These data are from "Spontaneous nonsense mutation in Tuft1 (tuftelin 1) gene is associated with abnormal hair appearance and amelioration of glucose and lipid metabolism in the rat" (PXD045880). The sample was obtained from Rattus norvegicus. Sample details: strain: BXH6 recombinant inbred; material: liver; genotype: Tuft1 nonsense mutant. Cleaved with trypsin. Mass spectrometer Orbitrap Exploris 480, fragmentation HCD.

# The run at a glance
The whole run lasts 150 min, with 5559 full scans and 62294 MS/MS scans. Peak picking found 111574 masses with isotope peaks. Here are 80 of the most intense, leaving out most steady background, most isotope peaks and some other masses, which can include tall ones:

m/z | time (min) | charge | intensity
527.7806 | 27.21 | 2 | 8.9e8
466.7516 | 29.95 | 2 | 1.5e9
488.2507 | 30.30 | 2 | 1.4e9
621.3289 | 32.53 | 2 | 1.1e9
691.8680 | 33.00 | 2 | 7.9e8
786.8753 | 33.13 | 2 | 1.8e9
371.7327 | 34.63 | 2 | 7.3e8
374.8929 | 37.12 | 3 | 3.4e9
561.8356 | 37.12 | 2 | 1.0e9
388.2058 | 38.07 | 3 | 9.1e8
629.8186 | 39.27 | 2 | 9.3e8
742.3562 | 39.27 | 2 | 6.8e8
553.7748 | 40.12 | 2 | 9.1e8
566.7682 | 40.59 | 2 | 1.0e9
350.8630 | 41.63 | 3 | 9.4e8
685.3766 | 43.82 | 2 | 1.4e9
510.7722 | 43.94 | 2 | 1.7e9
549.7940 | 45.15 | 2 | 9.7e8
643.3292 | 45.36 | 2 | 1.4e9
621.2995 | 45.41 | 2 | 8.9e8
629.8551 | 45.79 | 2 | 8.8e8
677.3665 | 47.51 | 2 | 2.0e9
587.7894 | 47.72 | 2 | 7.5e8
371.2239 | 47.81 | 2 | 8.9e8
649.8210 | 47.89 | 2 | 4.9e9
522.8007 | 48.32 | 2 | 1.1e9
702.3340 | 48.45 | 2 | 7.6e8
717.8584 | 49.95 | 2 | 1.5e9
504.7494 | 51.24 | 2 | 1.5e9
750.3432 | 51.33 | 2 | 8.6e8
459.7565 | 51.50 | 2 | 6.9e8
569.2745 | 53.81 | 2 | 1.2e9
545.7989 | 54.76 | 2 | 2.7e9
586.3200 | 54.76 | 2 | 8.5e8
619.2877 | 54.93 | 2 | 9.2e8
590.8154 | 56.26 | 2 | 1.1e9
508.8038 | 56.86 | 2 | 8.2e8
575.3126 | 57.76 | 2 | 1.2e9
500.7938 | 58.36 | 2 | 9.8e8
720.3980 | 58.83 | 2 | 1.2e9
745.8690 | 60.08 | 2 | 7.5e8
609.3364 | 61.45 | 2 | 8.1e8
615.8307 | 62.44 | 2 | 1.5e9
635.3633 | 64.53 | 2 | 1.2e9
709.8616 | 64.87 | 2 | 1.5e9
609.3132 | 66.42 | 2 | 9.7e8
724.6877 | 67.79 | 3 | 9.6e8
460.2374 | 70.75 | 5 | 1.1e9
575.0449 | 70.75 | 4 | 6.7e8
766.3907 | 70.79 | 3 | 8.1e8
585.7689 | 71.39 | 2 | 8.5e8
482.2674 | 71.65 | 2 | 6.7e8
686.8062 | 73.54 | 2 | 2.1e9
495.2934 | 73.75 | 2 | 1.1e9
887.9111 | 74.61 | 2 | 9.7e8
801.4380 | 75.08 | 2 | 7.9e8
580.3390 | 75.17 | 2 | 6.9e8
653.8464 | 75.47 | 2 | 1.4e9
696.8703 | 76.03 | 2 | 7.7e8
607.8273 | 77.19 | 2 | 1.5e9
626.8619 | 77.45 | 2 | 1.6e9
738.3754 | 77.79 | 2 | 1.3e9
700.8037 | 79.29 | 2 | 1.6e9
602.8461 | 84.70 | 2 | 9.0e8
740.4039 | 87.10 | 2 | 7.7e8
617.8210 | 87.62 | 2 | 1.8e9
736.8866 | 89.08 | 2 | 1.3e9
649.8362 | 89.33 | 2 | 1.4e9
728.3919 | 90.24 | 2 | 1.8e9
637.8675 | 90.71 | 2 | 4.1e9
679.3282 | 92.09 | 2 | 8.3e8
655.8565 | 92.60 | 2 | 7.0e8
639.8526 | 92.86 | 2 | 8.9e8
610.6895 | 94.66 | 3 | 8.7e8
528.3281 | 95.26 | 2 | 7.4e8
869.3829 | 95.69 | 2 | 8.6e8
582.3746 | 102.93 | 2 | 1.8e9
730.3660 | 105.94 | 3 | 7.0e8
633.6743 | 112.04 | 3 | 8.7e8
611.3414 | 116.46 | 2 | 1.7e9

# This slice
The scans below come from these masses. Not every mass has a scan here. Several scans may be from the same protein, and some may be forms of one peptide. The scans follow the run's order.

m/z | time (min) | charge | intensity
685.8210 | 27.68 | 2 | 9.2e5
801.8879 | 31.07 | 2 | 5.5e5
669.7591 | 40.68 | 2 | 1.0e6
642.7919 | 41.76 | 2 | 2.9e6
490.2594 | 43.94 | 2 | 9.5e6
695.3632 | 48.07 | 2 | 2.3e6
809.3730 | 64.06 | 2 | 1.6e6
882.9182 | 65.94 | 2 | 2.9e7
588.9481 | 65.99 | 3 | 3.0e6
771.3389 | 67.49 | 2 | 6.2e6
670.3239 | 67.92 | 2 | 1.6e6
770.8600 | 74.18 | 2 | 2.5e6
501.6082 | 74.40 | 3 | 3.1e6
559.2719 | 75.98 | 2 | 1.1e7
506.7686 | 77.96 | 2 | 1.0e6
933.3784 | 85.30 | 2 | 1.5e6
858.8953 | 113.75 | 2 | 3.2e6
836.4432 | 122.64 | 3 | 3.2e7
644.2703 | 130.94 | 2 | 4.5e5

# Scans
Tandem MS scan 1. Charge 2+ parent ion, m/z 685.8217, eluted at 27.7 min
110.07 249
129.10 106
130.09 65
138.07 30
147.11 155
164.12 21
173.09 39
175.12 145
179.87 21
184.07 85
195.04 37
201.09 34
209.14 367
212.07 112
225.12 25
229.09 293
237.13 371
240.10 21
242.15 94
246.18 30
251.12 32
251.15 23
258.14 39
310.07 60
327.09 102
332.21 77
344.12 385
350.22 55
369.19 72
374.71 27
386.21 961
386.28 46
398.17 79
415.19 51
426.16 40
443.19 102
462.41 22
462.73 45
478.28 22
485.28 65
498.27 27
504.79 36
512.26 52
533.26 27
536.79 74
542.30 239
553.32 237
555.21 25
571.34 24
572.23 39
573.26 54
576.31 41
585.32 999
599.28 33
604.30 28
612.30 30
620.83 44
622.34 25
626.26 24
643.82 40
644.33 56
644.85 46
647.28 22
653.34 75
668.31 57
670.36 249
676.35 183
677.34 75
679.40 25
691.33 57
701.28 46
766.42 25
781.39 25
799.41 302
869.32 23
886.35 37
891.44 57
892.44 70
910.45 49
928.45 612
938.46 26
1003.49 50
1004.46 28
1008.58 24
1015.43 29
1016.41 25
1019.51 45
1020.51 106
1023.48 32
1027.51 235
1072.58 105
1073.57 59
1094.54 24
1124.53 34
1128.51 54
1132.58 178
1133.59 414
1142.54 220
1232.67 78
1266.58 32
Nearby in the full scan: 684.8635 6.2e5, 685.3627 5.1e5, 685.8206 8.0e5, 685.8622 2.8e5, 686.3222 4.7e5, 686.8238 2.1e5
Top candidate: NNDVEEQGVPNR (99%)
Source protein: Golgi integral membrane protein 4 (Golim4, Q5BJK8)
Fragment ions: 175.12 [y_1] | 212.07 [b_2-17] | 229.09 [b_2] | 327.09 [b_3-17] | 344.12 [b_3] | 369.19 [y_3-17] | 386.21 [y_3] | 415.19 [a_4] | 426.16 [b_4-17] | 443.19 [b_4] | 485.28 [y_4] | 542.30 [y_5] | 572.23 [b_5] | 653.34 [y_6-17] | 670.36 [y_6] | 701.28 [b_6] | 781.39 [y_7-18] | 799.41 [y_7] | 869.32 [b_8-17] | 886.35 [b_8] | 928.45 [y_8] | 1027.51 [y_9] | 1124.53 [y_10-18] | 1142.54 [y_10]

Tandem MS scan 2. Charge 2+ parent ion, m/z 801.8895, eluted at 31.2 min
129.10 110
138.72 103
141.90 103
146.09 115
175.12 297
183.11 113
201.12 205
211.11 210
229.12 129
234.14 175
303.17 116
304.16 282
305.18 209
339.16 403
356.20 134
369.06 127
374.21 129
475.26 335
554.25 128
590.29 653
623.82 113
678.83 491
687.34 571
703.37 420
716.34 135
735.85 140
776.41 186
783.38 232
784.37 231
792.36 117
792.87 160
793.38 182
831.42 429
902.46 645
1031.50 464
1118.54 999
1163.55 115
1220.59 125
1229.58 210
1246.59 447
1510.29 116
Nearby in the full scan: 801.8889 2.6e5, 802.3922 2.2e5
Top candidate: EVQQSEAQIDTAQR (99%)
Source protein: Probable ATP-dependent RNA helicase DDX27 (Ddx27, B1H269)
Fragment ions: 175.12 [y_1] | 201.12 [a_2] | 211.11 [b_2-18] | 229.12 [b_2] | 303.17 [y_2] | 339.16 [b_3-18] | 374.21 [y_3] | 475.26 [y_4] | 554.25 [b_5-18] | 590.29 [y_5] | 678.83 [y_12-18^2+] | 703.37 [y_6] | 792.87 [p-18^2+] | 793.38 [p-17^2+] | 831.42 [y_7] | 902.46 [y_8] | 1031.50 [y_9] | 1118.54 [y_10] | 1229.58 [b_11] | 1246.59 [y_11]

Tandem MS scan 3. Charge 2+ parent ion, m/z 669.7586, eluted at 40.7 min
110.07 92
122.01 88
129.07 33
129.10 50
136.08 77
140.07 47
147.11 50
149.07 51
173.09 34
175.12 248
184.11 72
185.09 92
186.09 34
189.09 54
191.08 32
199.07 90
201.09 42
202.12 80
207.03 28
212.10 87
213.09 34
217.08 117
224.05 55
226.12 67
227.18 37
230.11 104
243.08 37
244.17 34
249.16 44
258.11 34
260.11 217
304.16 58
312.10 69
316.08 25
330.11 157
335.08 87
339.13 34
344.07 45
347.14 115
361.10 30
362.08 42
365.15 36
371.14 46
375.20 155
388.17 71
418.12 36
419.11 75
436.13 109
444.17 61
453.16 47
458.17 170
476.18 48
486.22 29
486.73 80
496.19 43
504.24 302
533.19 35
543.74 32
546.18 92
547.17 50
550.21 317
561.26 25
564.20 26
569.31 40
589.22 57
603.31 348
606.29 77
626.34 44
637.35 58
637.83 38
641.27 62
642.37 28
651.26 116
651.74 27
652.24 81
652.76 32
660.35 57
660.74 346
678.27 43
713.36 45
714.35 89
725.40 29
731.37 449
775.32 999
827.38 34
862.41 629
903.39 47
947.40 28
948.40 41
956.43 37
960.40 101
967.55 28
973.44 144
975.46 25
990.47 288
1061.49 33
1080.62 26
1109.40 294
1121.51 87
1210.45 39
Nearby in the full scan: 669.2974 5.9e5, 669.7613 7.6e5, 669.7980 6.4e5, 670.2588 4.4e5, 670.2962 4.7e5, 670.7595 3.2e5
Top candidate: QTC(+45.99)GQPQPC(+45.99)ER (99%)
Source protein: Zinc finger CCCH-type antiviral protein 1 (Zc3hav1, Q8K3Y6)
Fragment ions: 175.12 [y_1] | 202.12 [a_2] | 212.10 [b_2-18] | 213.09 [b_2-17] | 230.11 [b_2] | 304.16 [y_2] | 335.08 [internal C(+45.99)GQ] | 361.10 [b_3-18] | 362.08 [b_3-17] | 388.17 [y_6^2+] | 418.12 [b_4-18] | 419.11 [b_4-17] | 436.13 [b_4] | 453.16 [y_3] | 533.19 [y_4-17] | 546.18 [b_5-18] | 547.17 [b_5-17] | 550.21 [y_4] | 564.20 [b_5] | 660.74 [p-18^2+] | 678.27 [y_5] | 775.32 [y_6] | 903.39 [y_7] | 960.40 [y_8] | 1109.40 [y_9] | 1210.45 [y_10]
Probably mixed in: ESMQMQVEAER/2 at m/z 669.30, with 217.08 [b_2] | 375.20 [y_3] | 476.18 [b_4] | 504.24 [y_4] | 603.31 [y_5] | 731.37 [y_6] | 862.41 [y_7] | 990.47 [y_8] | 1121.51 [y_9]

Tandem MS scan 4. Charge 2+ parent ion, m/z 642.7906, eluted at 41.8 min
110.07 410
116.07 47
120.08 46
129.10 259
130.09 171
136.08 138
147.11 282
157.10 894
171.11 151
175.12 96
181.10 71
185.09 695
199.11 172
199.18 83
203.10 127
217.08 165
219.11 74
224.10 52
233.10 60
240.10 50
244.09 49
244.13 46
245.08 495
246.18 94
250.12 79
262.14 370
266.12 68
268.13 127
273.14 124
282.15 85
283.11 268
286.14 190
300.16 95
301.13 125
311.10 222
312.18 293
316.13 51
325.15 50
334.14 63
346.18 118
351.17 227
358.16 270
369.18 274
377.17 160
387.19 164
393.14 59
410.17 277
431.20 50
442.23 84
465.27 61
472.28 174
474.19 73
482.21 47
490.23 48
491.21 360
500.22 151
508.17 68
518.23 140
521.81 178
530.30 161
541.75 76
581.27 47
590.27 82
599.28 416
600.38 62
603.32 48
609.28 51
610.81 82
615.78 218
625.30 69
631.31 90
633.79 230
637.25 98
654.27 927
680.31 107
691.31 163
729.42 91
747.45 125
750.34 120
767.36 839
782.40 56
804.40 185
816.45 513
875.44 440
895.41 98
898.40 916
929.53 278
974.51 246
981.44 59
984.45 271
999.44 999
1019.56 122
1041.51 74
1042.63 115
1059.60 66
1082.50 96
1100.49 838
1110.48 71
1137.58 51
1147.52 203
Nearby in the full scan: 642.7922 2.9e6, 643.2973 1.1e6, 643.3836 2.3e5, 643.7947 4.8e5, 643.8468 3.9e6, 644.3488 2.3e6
Top candidate: SPTTMIYNDDK (99%)
Source protein: Ig-like domain-containing protein (AC109901.2, D3ZE07)
Fragment ions: 129.10 [y_1-18] | 130.09 [y_1-17] | 136.08 [imm. Y] | 147.11 [y_1] | 157.10 [a_2] | 171.11 [internal PT-28] | 181.10 [internal PT-18] | 185.09 [b_2] | 199.11 [internal PT] | 203.10 [internal TT] | 233.10 [internal TM] | 244.13 [y_2-18] | 262.14 [y_2] | 268.13 [b_3-18] | 282.15 [internal PTT-18] | 286.14 [b_3] | 300.16 [internal PTT] | 316.13 [internal TTM-18] | 334.14 [internal TTM] | 346.18 [internal TMI] | 369.18 [b_4-18] | 377.17 [y_3] | 387.19 [b_4] | 393.14 [internal YND] | 431.20 [internal PTTM] | 490.23 [a_5] | 491.21 [y_4] | 518.23 [b_5] | 541.75 [y_9-18^2+] | 590.27 [y_10-18^2+] | 599.28 [y_10^2+] | 631.31 [b_6] | 633.79 [p-18^2+] | 637.25 [y_5-17] | 654.27 [y_5] | 750.34 [y_6-17] | 767.36 [y_6] | 898.40 [y_7] | 999.44 [y_8] | 1100.49 [y_9]

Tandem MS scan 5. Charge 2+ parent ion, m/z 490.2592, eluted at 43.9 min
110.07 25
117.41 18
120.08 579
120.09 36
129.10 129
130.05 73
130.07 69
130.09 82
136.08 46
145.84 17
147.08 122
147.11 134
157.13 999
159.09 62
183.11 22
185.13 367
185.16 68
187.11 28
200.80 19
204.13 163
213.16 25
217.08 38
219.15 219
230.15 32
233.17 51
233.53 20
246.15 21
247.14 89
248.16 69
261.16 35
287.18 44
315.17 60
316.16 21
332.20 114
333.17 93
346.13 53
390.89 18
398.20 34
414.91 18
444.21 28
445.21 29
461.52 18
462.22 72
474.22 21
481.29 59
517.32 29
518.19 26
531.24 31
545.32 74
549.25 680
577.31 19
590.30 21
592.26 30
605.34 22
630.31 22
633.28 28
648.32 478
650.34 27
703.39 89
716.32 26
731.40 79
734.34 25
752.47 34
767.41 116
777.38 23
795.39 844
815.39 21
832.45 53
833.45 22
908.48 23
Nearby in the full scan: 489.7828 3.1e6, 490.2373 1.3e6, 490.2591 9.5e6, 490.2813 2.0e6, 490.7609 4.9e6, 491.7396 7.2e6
Top candidate: ALFVSEEGK (99%)
Source protein: Complement C2 (Q7TP05)
Fragment ions: 120.08 [imm. F] | 129.10 [y_1-18] | 130.09 [y_1-17] | 147.11 [y_1] | 157.13 [a_2] | 185.13 [b_2] | 187.11 [y_2-17] | 204.13 [y_2] | 217.08 [internal SE] | 219.15 [internal FV-28] | 233.17 [internal LF-28] | 247.14 [internal FV] | 261.16 [internal LF] | 315.17 [y_3-18] | 332.20 [b_3] | 333.17 [y_3] | 346.13 [internal SEE] | 398.20 [y_7^2+] | 444.21 [y_4-18] | 462.22 [y_4] | 531.24 [y_5-18] | 549.25 [y_5] | 630.31 [y_6-18] | 648.32 [y_6] | 777.38 [y_7-18] | 795.39 [y_7] | 815.39 [b_8-18] | 908.48 [y_8]

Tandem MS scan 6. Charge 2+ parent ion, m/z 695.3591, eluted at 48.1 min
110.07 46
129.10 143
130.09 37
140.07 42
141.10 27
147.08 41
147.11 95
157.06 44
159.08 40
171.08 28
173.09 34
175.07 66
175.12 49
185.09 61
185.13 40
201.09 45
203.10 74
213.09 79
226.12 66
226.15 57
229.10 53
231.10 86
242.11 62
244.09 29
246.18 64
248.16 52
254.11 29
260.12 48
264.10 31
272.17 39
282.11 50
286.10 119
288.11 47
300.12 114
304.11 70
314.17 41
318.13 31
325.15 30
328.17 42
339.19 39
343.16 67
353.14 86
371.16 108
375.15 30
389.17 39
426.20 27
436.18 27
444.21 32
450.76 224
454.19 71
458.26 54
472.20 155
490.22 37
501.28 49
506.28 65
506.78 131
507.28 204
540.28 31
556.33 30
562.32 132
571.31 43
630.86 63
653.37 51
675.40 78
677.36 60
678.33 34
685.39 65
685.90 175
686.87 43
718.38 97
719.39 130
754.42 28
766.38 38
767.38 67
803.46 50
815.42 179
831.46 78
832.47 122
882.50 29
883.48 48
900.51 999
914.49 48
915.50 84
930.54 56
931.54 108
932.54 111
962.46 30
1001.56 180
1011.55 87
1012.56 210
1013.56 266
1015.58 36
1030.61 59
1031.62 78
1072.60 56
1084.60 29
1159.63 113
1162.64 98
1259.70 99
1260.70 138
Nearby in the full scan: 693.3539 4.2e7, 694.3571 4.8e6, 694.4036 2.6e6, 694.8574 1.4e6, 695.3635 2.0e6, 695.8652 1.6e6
Top candidate: ETSATPQISNLTK (90%)
Source protein: CAP-Gly domain-containing linker protein 1 (Clip1, Q9JK25)
Fragment ions: 129.10 [y_1-18] | 130.09 [y_1-17] | 147.11 [y_1] | 203.10 [a_2] | 213.09 [b_2-18] | 231.10 [b_2] | 242.11 [internal TSA-18] | 248.16 [y_2] | 260.12 [internal TSA] | 300.12 [b_3-18] | 318.13 [b_3] | 371.16 [b_4-18] | 389.17 [b_4] | 450.76 [y_8^2+] | 458.26 [y_4-17] | 472.20 [b_5-18] | 490.22 [b_5] | 501.28 [y_9^2+] | 562.32 [y_5] | 571.31 [y_11-18^2+] | 675.40 [y_6] | 803.46 [y_7] | 882.50 [y_8-18] | 883.48 [y_8-17] | 900.51 [y_8] | 1001.56 [y_9] | 1072.60 [y_10] | 1159.63 [y_11]

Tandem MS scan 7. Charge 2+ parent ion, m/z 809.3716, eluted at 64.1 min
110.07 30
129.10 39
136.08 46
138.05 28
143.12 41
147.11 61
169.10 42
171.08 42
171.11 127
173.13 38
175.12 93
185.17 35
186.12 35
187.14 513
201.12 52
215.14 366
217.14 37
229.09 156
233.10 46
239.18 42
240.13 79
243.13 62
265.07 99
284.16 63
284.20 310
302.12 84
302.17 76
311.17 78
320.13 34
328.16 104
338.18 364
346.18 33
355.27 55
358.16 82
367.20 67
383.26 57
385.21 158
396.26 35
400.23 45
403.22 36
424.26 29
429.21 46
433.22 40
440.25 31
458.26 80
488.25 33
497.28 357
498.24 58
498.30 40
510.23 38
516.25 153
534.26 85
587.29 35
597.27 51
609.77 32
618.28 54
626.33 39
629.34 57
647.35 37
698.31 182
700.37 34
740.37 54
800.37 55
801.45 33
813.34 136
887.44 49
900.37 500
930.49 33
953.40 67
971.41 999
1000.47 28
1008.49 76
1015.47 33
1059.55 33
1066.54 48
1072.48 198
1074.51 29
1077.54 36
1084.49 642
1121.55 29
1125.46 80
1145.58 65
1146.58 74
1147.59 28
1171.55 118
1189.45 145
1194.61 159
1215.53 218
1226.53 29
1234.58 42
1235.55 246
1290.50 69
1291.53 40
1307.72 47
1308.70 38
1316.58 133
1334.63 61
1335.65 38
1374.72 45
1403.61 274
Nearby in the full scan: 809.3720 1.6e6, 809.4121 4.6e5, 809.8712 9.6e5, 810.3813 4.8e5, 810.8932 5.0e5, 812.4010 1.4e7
Top candidate: TLSTMIASDTSGDYR (90%)
Source protein: Annexin (Anxa7, F7F6D1)
Fragment ions: 136.08 [imm. Y] | 173.13 [internal LS-28] | 175.12 [y_1] | 187.14 [a_2] | 201.12 [internal LS] | 215.14 [b_2] | 233.10 [internal TM] | 284.16 [b_3-18] | 302.12 [internal STM-18] | 302.17 [b_3] | 320.13 [internal STM] | 338.18 [y_2] | 346.18 [internal TMI] | 385.21 [b_4-18] | 403.22 [b_4] | 510.23 [y_4] | 516.25 [b_5-18] | 534.26 [b_5] | 597.27 [y_5] | 629.34 [b_6-18] | 647.35 [b_6] | 698.31 [y_6] | 700.37 [b_7-18] | 800.37 [p-18^2+] | 813.34 [y_7] | 900.37 [y_8] | 953.40 [y_9-18] | 971.41 [y_9] | 1084.49 [y_10] | 1215.53 [y_11] | 1316.58 [y_12] | 1403.61 [y_13]
Probably mixed in: VALVYGQM(+15.99)NEPPGAR/2 at m/z 809.41, with 171.11 [b_2] | 284.20 [b_3] | 383.26 [b_4] | 400.23 [y_4] | 497.28 [y_5] | 626.33 [y_6] | 740.37 [y_7] | 1072.48 [y_10] | 1235.55 [y_11]

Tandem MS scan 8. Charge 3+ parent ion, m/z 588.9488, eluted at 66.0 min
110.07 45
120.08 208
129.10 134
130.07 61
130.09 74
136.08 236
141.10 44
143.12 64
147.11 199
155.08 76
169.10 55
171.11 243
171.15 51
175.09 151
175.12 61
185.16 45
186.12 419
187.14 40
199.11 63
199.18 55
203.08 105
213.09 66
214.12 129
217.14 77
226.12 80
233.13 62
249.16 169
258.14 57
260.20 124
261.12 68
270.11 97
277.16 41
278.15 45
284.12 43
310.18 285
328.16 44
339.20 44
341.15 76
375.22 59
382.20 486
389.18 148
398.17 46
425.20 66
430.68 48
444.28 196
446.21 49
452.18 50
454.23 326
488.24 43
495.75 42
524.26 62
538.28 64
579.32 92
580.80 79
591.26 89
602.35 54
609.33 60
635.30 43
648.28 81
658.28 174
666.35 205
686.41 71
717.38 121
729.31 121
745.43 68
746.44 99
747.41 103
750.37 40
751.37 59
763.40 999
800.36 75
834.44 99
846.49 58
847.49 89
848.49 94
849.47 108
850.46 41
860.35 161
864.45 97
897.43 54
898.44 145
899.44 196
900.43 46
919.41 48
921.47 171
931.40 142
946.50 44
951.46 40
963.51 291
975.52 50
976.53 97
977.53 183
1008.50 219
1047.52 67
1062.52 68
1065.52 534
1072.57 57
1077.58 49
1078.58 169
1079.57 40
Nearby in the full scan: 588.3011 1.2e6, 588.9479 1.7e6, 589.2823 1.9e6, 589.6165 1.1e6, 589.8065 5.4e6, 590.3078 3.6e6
Top candidate: MAPYQGPDAAPGALDYK (99%)
Source protein: Alpha-actinin-4 (Actn4, Q9QXQ0)
Fragment ions: 129.10 [y_1-18] | 130.09 [y_1-17] | 136.08 [imm. Y] | 147.11 [y_1] | 175.09 [a_2] | 203.08 [b_2] | 226.12 [internal APG] | 270.11 [internal GPD] | 284.12 [internal PDA] | 310.18 [y_2] | 339.20 [internal PGAL] | 341.15 [internal GPDA] | 382.20 [y_7^2+] | 389.18 [internal PYQ] | 398.17 [internal QGPD] | 425.20 [y_3] | 454.23 [internal PGALD] | 538.28 [y_4] | 591.26 [b_5] | 609.33 [y_5] | 648.28 [b_6] | 658.28 [internal PYQGPD] | 666.35 [y_6] | 763.40 [y_7] | 834.44 [y_8] | 931.40 [b_9]
Probably mixed in: IGSGFDNIDIK/2 at m/z 589.81, with 171.11 [b_2] | 258.14 [b_3] | 260.20 [y_2] | 375.22 [y_3] | 602.35 [y_5] | 717.38 [y_6] | 864.45 [y_7] | 921.47 [y_8] | 1008.50 [y_9] | 1065.52 [y_10]

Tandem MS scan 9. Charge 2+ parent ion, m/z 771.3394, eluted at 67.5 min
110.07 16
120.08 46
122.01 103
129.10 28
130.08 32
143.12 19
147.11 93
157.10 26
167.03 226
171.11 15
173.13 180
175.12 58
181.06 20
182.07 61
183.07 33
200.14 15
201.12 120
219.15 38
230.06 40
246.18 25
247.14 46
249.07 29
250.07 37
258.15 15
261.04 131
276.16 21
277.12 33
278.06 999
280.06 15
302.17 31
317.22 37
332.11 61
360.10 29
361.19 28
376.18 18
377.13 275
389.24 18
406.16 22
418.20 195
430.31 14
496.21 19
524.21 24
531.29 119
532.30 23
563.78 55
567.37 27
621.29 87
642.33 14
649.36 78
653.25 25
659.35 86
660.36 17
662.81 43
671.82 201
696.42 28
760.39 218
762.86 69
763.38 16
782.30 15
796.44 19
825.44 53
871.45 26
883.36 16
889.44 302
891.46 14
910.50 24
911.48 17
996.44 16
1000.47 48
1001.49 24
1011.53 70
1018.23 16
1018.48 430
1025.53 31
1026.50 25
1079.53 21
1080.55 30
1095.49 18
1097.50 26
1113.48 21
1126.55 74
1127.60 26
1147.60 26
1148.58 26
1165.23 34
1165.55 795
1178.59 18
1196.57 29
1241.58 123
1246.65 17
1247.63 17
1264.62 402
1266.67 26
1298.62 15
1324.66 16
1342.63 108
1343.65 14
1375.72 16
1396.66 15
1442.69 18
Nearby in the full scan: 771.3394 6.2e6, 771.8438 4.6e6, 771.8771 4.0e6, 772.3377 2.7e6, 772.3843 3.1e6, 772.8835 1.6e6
Top candidate: C(+45.99)QVFEETQIGGER (99%)
Source protein: T-complex protein 1 subunit eta (Cct7, A0A8I6AR12)
Fragment ions: 120.08 [imm. F] | 122.01 [a_1] | 143.12 [internal IG-28] | 171.11 [internal IG] | 175.12 [y_1] | 219.15 [internal VF-28] | 247.14 [internal VF] | 250.07 [a_2] | 261.04 [b_2-17] | 277.12 [internal FE] | 278.06 [b_2] | 360.10 [b_3-17] | 361.19 [y_3] | 376.18 [internal VFE] | 377.13 [b_3] | 406.16 [internal FEE] | 418.20 [y_4] | 531.29 [y_5] | 659.35 [y_6] | 760.39 [y_7] | 889.44 [y_8] | 1000.47 [y_9-18] | 1018.48 [y_9] | 1165.55 [y_10] | 1264.62 [y_11]

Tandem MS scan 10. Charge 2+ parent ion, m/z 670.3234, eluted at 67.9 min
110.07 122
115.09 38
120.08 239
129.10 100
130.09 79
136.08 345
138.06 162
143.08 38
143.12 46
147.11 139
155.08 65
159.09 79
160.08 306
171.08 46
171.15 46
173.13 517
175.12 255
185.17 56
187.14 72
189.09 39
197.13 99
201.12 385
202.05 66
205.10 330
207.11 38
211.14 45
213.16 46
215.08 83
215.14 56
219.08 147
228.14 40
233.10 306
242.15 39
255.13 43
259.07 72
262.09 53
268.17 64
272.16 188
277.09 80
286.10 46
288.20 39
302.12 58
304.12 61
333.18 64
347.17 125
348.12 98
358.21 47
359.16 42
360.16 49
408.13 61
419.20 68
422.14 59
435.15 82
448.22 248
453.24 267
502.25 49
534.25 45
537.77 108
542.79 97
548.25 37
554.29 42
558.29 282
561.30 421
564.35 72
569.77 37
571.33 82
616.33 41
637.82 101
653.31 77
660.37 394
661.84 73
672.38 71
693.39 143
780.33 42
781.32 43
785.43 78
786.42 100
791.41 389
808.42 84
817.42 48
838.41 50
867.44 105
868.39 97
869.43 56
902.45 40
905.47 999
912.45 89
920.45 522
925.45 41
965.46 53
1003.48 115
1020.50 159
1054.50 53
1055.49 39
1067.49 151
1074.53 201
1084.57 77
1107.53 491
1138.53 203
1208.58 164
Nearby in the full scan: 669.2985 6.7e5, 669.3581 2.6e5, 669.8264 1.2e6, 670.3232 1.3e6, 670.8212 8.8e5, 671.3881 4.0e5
Top candidate: MTSDPDEYLLR (90%)
Source protein: Zinc finger CCCH-type antiviral protein 1 (Zc3hav1, Q8K3Y6)
Fragment ions: 136.08 [imm. Y] | 175.12 [y_1] | 205.10 [a_2] | 215.08 [b_2-18] | 233.10 [b_2] | 286.10 [internal TSD-18] | 288.20 [y_2] | 302.12 [b_3-18] | 304.12 [internal TSD] | 435.15 [b_4] | 453.24 [y_7^2+] | 502.25 [y_8-17^2+] | 564.35 [y_4] | 693.39 [y_5] | 808.42 [y_6] | 905.47 [y_7] | 1003.48 [y_8-17] | 1020.50 [y_8] | 1107.53 [y_9] | 1208.58 [y_10]

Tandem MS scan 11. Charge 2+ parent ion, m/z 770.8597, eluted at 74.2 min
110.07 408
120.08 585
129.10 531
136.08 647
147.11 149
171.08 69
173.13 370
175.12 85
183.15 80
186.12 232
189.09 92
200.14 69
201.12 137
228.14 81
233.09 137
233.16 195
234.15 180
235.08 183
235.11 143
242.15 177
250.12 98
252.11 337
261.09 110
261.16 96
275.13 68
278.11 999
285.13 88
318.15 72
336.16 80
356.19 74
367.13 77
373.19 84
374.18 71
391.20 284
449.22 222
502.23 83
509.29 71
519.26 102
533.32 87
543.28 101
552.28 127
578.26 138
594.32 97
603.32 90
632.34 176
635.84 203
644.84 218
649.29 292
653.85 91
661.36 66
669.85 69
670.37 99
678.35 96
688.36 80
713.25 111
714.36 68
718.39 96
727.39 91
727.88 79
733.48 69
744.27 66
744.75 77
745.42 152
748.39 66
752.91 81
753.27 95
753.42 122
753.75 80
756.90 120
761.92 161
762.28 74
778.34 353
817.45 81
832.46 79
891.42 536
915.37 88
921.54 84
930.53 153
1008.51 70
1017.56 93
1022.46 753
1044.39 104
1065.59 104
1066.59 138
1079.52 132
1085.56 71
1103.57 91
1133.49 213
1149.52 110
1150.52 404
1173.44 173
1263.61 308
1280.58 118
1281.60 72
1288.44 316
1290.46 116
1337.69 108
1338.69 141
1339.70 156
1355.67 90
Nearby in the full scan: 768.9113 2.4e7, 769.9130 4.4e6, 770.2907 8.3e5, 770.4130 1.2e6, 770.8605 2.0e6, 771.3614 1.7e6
Top candidate: YNLQMLEAEGNMK (99%)
Source protein: FAD synthase (rCG_62600, A6J6F7)
Fragment ions: 129.10 [y_1-18] | 136.08 [imm. Y] | 147.11 [y_1] | 250.12 [a_2] | 261.09 [b_2-17] | 278.11 [b_2] | 356.19 [internal NLQ] | 373.19 [b_3-18] | 374.18 [b_3-17] | 391.20 [b_3] | 449.22 [y_4] | 502.23 [b_4-17] | 519.26 [b_4] | 578.26 [y_5] | 649.29 [y_6] | 778.34 [y_7] | 891.42 [y_8] | 1022.46 [y_9] | 1133.49 [y_10-17] | 1149.52 [b_10] | 1150.52 [y_10] | 1263.61 [y_11]

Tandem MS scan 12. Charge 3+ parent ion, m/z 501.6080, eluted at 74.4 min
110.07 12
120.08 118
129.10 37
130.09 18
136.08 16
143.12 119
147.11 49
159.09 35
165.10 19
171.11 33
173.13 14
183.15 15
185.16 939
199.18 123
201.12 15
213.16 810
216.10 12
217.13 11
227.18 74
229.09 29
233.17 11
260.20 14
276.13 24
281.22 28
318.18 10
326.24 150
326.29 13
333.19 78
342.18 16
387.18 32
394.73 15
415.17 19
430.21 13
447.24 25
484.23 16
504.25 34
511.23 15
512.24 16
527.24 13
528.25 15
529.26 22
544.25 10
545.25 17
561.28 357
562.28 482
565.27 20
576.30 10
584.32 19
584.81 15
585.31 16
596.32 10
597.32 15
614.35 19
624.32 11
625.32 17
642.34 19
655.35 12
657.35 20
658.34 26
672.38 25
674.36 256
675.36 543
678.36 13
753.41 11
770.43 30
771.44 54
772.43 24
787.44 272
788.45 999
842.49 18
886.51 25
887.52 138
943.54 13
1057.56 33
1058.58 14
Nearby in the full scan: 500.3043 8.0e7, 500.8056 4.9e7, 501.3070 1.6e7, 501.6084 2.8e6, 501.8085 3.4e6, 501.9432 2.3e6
Top candidate: GLFQNTAVQFHLK (90%)
Source protein: FAD synthase (rCG_62600, A6J6F7)
Fragment ions: 110.07 [imm. H] | 120.08 [imm. F] | 129.10 [y_1-18] | 130.09 [y_1-17] | 143.12 [a_2] | 147.11 [y_1] | 171.11 [b_2] | 260.20 [y_2] | 318.18 [b_3] | 584.32 [y_10-18^2+] | 584.81 [y_10-17^2+] | 585.31 [y_10-17^2+ isotope] | 655.35 [y_5-17] | 658.34 [y_11-17^2+] | 672.38 [y_5] | 842.49 [y_7] | 943.54 [y_8]
Probably mixed in: IVILGGNWK/2 at m/z 500.30, with 213.16 [b_2] | 326.24 [b_3] | 333.19 [y_2] | 447.24 [y_3] | 504.25 [y_4] | 561.28 [y_5] | 674.36 [y_6] | 787.44 [y_7] | 886.51 [y_8]

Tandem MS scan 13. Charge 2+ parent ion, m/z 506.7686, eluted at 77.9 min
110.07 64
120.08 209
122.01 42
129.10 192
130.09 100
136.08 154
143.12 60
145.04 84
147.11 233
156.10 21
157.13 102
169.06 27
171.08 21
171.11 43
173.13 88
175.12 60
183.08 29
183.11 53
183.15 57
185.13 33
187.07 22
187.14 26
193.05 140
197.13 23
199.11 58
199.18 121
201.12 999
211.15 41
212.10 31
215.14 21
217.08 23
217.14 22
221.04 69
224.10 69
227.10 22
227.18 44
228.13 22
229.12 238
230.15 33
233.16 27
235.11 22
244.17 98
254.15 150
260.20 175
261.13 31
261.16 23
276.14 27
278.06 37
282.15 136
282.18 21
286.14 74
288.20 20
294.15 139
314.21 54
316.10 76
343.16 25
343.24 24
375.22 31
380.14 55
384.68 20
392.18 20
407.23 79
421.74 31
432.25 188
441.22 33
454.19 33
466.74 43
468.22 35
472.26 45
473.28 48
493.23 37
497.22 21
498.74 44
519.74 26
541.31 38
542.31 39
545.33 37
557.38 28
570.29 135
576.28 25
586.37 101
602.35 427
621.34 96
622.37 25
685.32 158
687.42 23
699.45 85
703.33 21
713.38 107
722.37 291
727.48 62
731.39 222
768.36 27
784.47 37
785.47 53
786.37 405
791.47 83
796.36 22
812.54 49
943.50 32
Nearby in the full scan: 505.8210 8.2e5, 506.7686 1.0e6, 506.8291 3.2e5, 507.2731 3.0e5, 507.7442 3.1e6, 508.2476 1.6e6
Top candidate: (-17.03)-QAVEGLGDLK (99%)
Source protein: Histidine--tRNA ligase, cytoplasmic (Hars1, Q4QQV4)
Fragment ions: 129.10 [y_1-18] | 130.09 [y_1-17] | 147.11 [y_1] | 183.08 [b_2] | 228.13 [internal GLG] | 254.15 [a_3] | 260.20 [y_2] | 282.15 [b_3] | 286.14 [internal VEG] | 343.16 [internal GLGD] | 375.22 [y_3] | 432.25 [y_4] | 545.33 [y_5] | 602.35 [y_6] | 713.38 [y_7-18] | 731.39 [y_7]

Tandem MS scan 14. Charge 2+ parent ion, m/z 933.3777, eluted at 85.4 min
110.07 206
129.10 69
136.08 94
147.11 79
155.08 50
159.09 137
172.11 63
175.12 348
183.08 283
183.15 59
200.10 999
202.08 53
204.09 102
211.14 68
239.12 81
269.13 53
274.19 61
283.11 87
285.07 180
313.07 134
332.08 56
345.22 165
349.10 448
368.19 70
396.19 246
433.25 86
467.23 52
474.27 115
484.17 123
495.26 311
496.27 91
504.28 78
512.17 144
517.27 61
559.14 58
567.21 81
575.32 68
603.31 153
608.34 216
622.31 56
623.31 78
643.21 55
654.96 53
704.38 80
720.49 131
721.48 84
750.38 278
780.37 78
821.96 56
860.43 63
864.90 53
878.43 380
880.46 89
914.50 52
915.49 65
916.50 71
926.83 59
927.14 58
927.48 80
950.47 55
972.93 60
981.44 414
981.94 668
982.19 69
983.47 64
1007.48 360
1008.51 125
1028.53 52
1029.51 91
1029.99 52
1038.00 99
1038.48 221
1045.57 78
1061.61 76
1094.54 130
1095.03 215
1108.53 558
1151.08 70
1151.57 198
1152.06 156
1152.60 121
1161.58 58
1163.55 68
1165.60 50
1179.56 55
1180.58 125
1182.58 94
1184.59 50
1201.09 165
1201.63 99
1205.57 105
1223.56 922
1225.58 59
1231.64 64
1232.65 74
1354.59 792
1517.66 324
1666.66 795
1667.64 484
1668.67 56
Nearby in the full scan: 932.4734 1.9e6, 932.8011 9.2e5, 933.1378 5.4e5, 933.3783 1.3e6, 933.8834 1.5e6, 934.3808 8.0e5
Top candidate: AQC(+45.99)YMDTEQFEEAVR (99%)
Source protein: DnaJ homolog subfamily C member 7 (Dnajc7, A0A0G2K435)
Fragment ions: 136.08 [imm. Y] | 172.11 [a_2] | 175.12 [y_1] | 183.08 [b_2-17] | 200.10 [b_2] | 274.19 [y_2] | 285.07 [internal C(+45.99)Y-28] | 313.07 [internal C(+45.99)Y] | 332.08 [b_3-17] | 345.22 [y_3] | 349.10 [b_3] | 474.27 [y_4] | 512.17 [b_4] | 559.14 [internal C(+45.99)YMD] | 603.31 [y_5] | 643.21 [b_5] | 750.38 [y_6] | 860.43 [y_7-18] | 878.43 [y_7] | 1007.48 [y_8] | 1108.53 [y_9] | 1223.56 [y_10] | 1354.59 [y_11] | 1517.66 [y_12] | 1666.66 [y_13]

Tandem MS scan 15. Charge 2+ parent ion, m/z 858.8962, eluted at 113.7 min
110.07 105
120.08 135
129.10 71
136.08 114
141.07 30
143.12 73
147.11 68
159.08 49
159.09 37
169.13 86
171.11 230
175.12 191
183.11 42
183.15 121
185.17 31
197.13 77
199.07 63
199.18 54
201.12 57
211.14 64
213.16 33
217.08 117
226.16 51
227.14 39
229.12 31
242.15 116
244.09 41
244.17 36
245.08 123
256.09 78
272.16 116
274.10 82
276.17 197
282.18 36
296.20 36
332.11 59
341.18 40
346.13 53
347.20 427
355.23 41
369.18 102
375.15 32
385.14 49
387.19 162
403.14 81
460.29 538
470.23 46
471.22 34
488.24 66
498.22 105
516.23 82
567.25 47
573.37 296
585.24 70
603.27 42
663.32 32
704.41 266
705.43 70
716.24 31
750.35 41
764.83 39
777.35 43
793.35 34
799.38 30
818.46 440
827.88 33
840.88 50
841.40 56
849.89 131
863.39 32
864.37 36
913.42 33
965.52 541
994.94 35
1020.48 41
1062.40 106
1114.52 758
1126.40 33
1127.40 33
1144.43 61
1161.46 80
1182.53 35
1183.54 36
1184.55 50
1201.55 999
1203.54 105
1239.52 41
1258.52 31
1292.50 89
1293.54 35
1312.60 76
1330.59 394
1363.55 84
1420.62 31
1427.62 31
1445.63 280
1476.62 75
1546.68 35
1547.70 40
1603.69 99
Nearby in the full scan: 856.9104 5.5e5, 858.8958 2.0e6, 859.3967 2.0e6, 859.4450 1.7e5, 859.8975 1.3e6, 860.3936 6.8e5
Top candidate: LGTDESC(+45.99)FNMILATR (99%)
Source protein: Annexin (Anxa7, F7F6D1)
Fragment ions: 120.08 [imm. F] | 141.07 [internal GT-18] | 143.12 [a_2] | 159.08 [internal GT] | 171.11 [b_2] | 175.12 [y_1] | 199.07 [internal TD-18] | 217.08 [internal TD] | 244.17 [a_3] | 245.08 [internal DE] | 256.09 [internal GTD-18] | 272.16 [b_3] | 274.10 [internal GTD] | 276.17 [y_2] | 332.11 [internal DES] | 346.13 [internal TDE] | 347.20 [y_3] | 369.18 [b_4-18] | 387.19 [b_4] | 403.14 [internal GTDE] | 460.29 [y_4] | 488.24 [a_5] | 498.22 [b_5-18] | 516.23 [b_5] | 573.37 [y_5] | 704.41 [y_6] | 764.83 [y_13-18^2+] | 793.35 [y_14-18^2+] | 818.46 [y_7] | 849.89 [p-18^2+] | 965.52 [y_8] | 1114.52 [y_9] | 1126.40 [b_10-18] | 1127.40 [b_10-18 isotope] | 1183.54 [y_10-18] | 1184.55 [y_10-18 isotope] | 1201.55 [y_10] | 1312.60 [y_11-18] | 1330.59 [y_11] | 1427.62 [y_12-18] | 1445.63 [y_12] | 1546.68 [y_13] | 1603.69 [y_14]

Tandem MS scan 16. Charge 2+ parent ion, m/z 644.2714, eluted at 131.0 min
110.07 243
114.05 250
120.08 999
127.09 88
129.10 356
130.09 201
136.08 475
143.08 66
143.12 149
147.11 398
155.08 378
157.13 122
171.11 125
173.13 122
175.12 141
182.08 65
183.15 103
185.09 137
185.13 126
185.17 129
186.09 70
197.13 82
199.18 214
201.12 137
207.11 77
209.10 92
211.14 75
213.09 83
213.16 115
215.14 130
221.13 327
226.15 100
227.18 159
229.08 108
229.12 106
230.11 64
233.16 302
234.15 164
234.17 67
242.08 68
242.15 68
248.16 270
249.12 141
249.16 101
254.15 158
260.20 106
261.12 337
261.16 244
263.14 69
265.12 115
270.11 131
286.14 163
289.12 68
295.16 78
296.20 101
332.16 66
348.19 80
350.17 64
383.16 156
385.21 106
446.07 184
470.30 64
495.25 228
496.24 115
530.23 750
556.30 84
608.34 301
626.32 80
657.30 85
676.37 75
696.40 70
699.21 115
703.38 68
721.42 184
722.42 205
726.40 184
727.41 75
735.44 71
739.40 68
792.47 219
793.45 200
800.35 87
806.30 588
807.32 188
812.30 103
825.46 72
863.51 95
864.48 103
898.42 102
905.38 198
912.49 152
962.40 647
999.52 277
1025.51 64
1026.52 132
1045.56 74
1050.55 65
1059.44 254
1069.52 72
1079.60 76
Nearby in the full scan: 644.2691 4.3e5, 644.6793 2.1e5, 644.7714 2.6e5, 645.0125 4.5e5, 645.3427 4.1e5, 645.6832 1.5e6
Top candidate: (+42.01)-ADPGVC(+45.99)C(+45.99)FITK (99%)
Source protein: Zinc finger CCCH-type antiviral protein 1 (Zc3hav1, Q8K3Y6)
Fragment ions: 114.05 [b_1] | 120.08 [imm. F] | 129.10 [y_1-18] | 130.09 [y_1-17] | 147.11 [y_1] | 229.08 [b_2] | 248.16 [y_2] | 254.15 [internal PGV] | 270.11 [internal DPG] | 383.16 [b_4] | 446.07 [internal C(+45.99)C(+45.99)F] | 530.23 [y_9^2+] | 657.30 [y_5] | 699.21 [internal PGVC(+45.99)C(+45.99)F] | 806.30 [y_6] | 905.38 [y_7] | 962.40 [y_8] | 1059.44 [y_9]

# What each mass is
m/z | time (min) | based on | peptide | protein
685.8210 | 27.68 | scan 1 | NNDVEEQGVPNR | Golim4
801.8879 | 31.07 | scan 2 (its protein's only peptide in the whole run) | EVQQSEAQIDTAQR | Ddx27 (rests on one peptide)
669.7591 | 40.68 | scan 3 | QTC(+45.99)GQPQPC(+45.99)ER | Zc3hav1
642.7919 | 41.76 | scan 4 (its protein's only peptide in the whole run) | SPTTMIYNDDK | Ig-like domain-containing protein (D3ZE07) (rests on one peptide)
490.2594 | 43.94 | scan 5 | ALFVSEEGK | Complement C2 (Q7TP05)
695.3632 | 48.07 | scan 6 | ETSATPQISNLTK | Clip1
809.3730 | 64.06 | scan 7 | TLSTMIASDTSGDYR | Anxa7
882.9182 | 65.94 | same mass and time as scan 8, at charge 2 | MAPYQGPDAAPGALDYK | Actn4
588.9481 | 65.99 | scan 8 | MAPYQGPDAAPGALDYK | Actn4
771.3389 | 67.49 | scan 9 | C(+45.99)QVFEETQIGGER | Cct7
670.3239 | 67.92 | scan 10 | MTSDPDEYLLR | Zc3hav1
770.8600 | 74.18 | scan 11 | YNLQMLEAEGNMK | FAD synthase (A6J6F7)
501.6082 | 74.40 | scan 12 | GLFQNTAVQFHLK | FAD synthase (A6J6F7)
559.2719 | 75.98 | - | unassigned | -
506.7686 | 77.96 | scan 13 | (-17.03)-QAVEGLGDLK | Hars1
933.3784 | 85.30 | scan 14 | AQC(+45.99)YMDTEQFEEAVR | Dnajc7
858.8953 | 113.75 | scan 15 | LGTDESC(+45.99)FNMILATR | Anxa7
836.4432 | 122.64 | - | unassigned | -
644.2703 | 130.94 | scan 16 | (+42.01)-ADPGVC(+45.99)C(+45.99)FITK | Zc3hav1

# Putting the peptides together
- Scans 3, 10 and 16: 3 peptides of Zinc finger CCCH-type antiviral protein 1 (Zc3hav1, Q8K3Y6). These scans cover residues 2-12, 160-170 and 563-573 of its 776 residues.
- Scans 7 and 15: 2 peptides of Annexin (Anxa7, F7F6D1). These scans cover residues 366-380 and 474-488 of its 497 residues.
- Scans 11 and 12: 2 peptides of FAD synthase (rCG_62600, A6J6F7). These scans cover residues 173-185 and 359-371 of its 552 residues.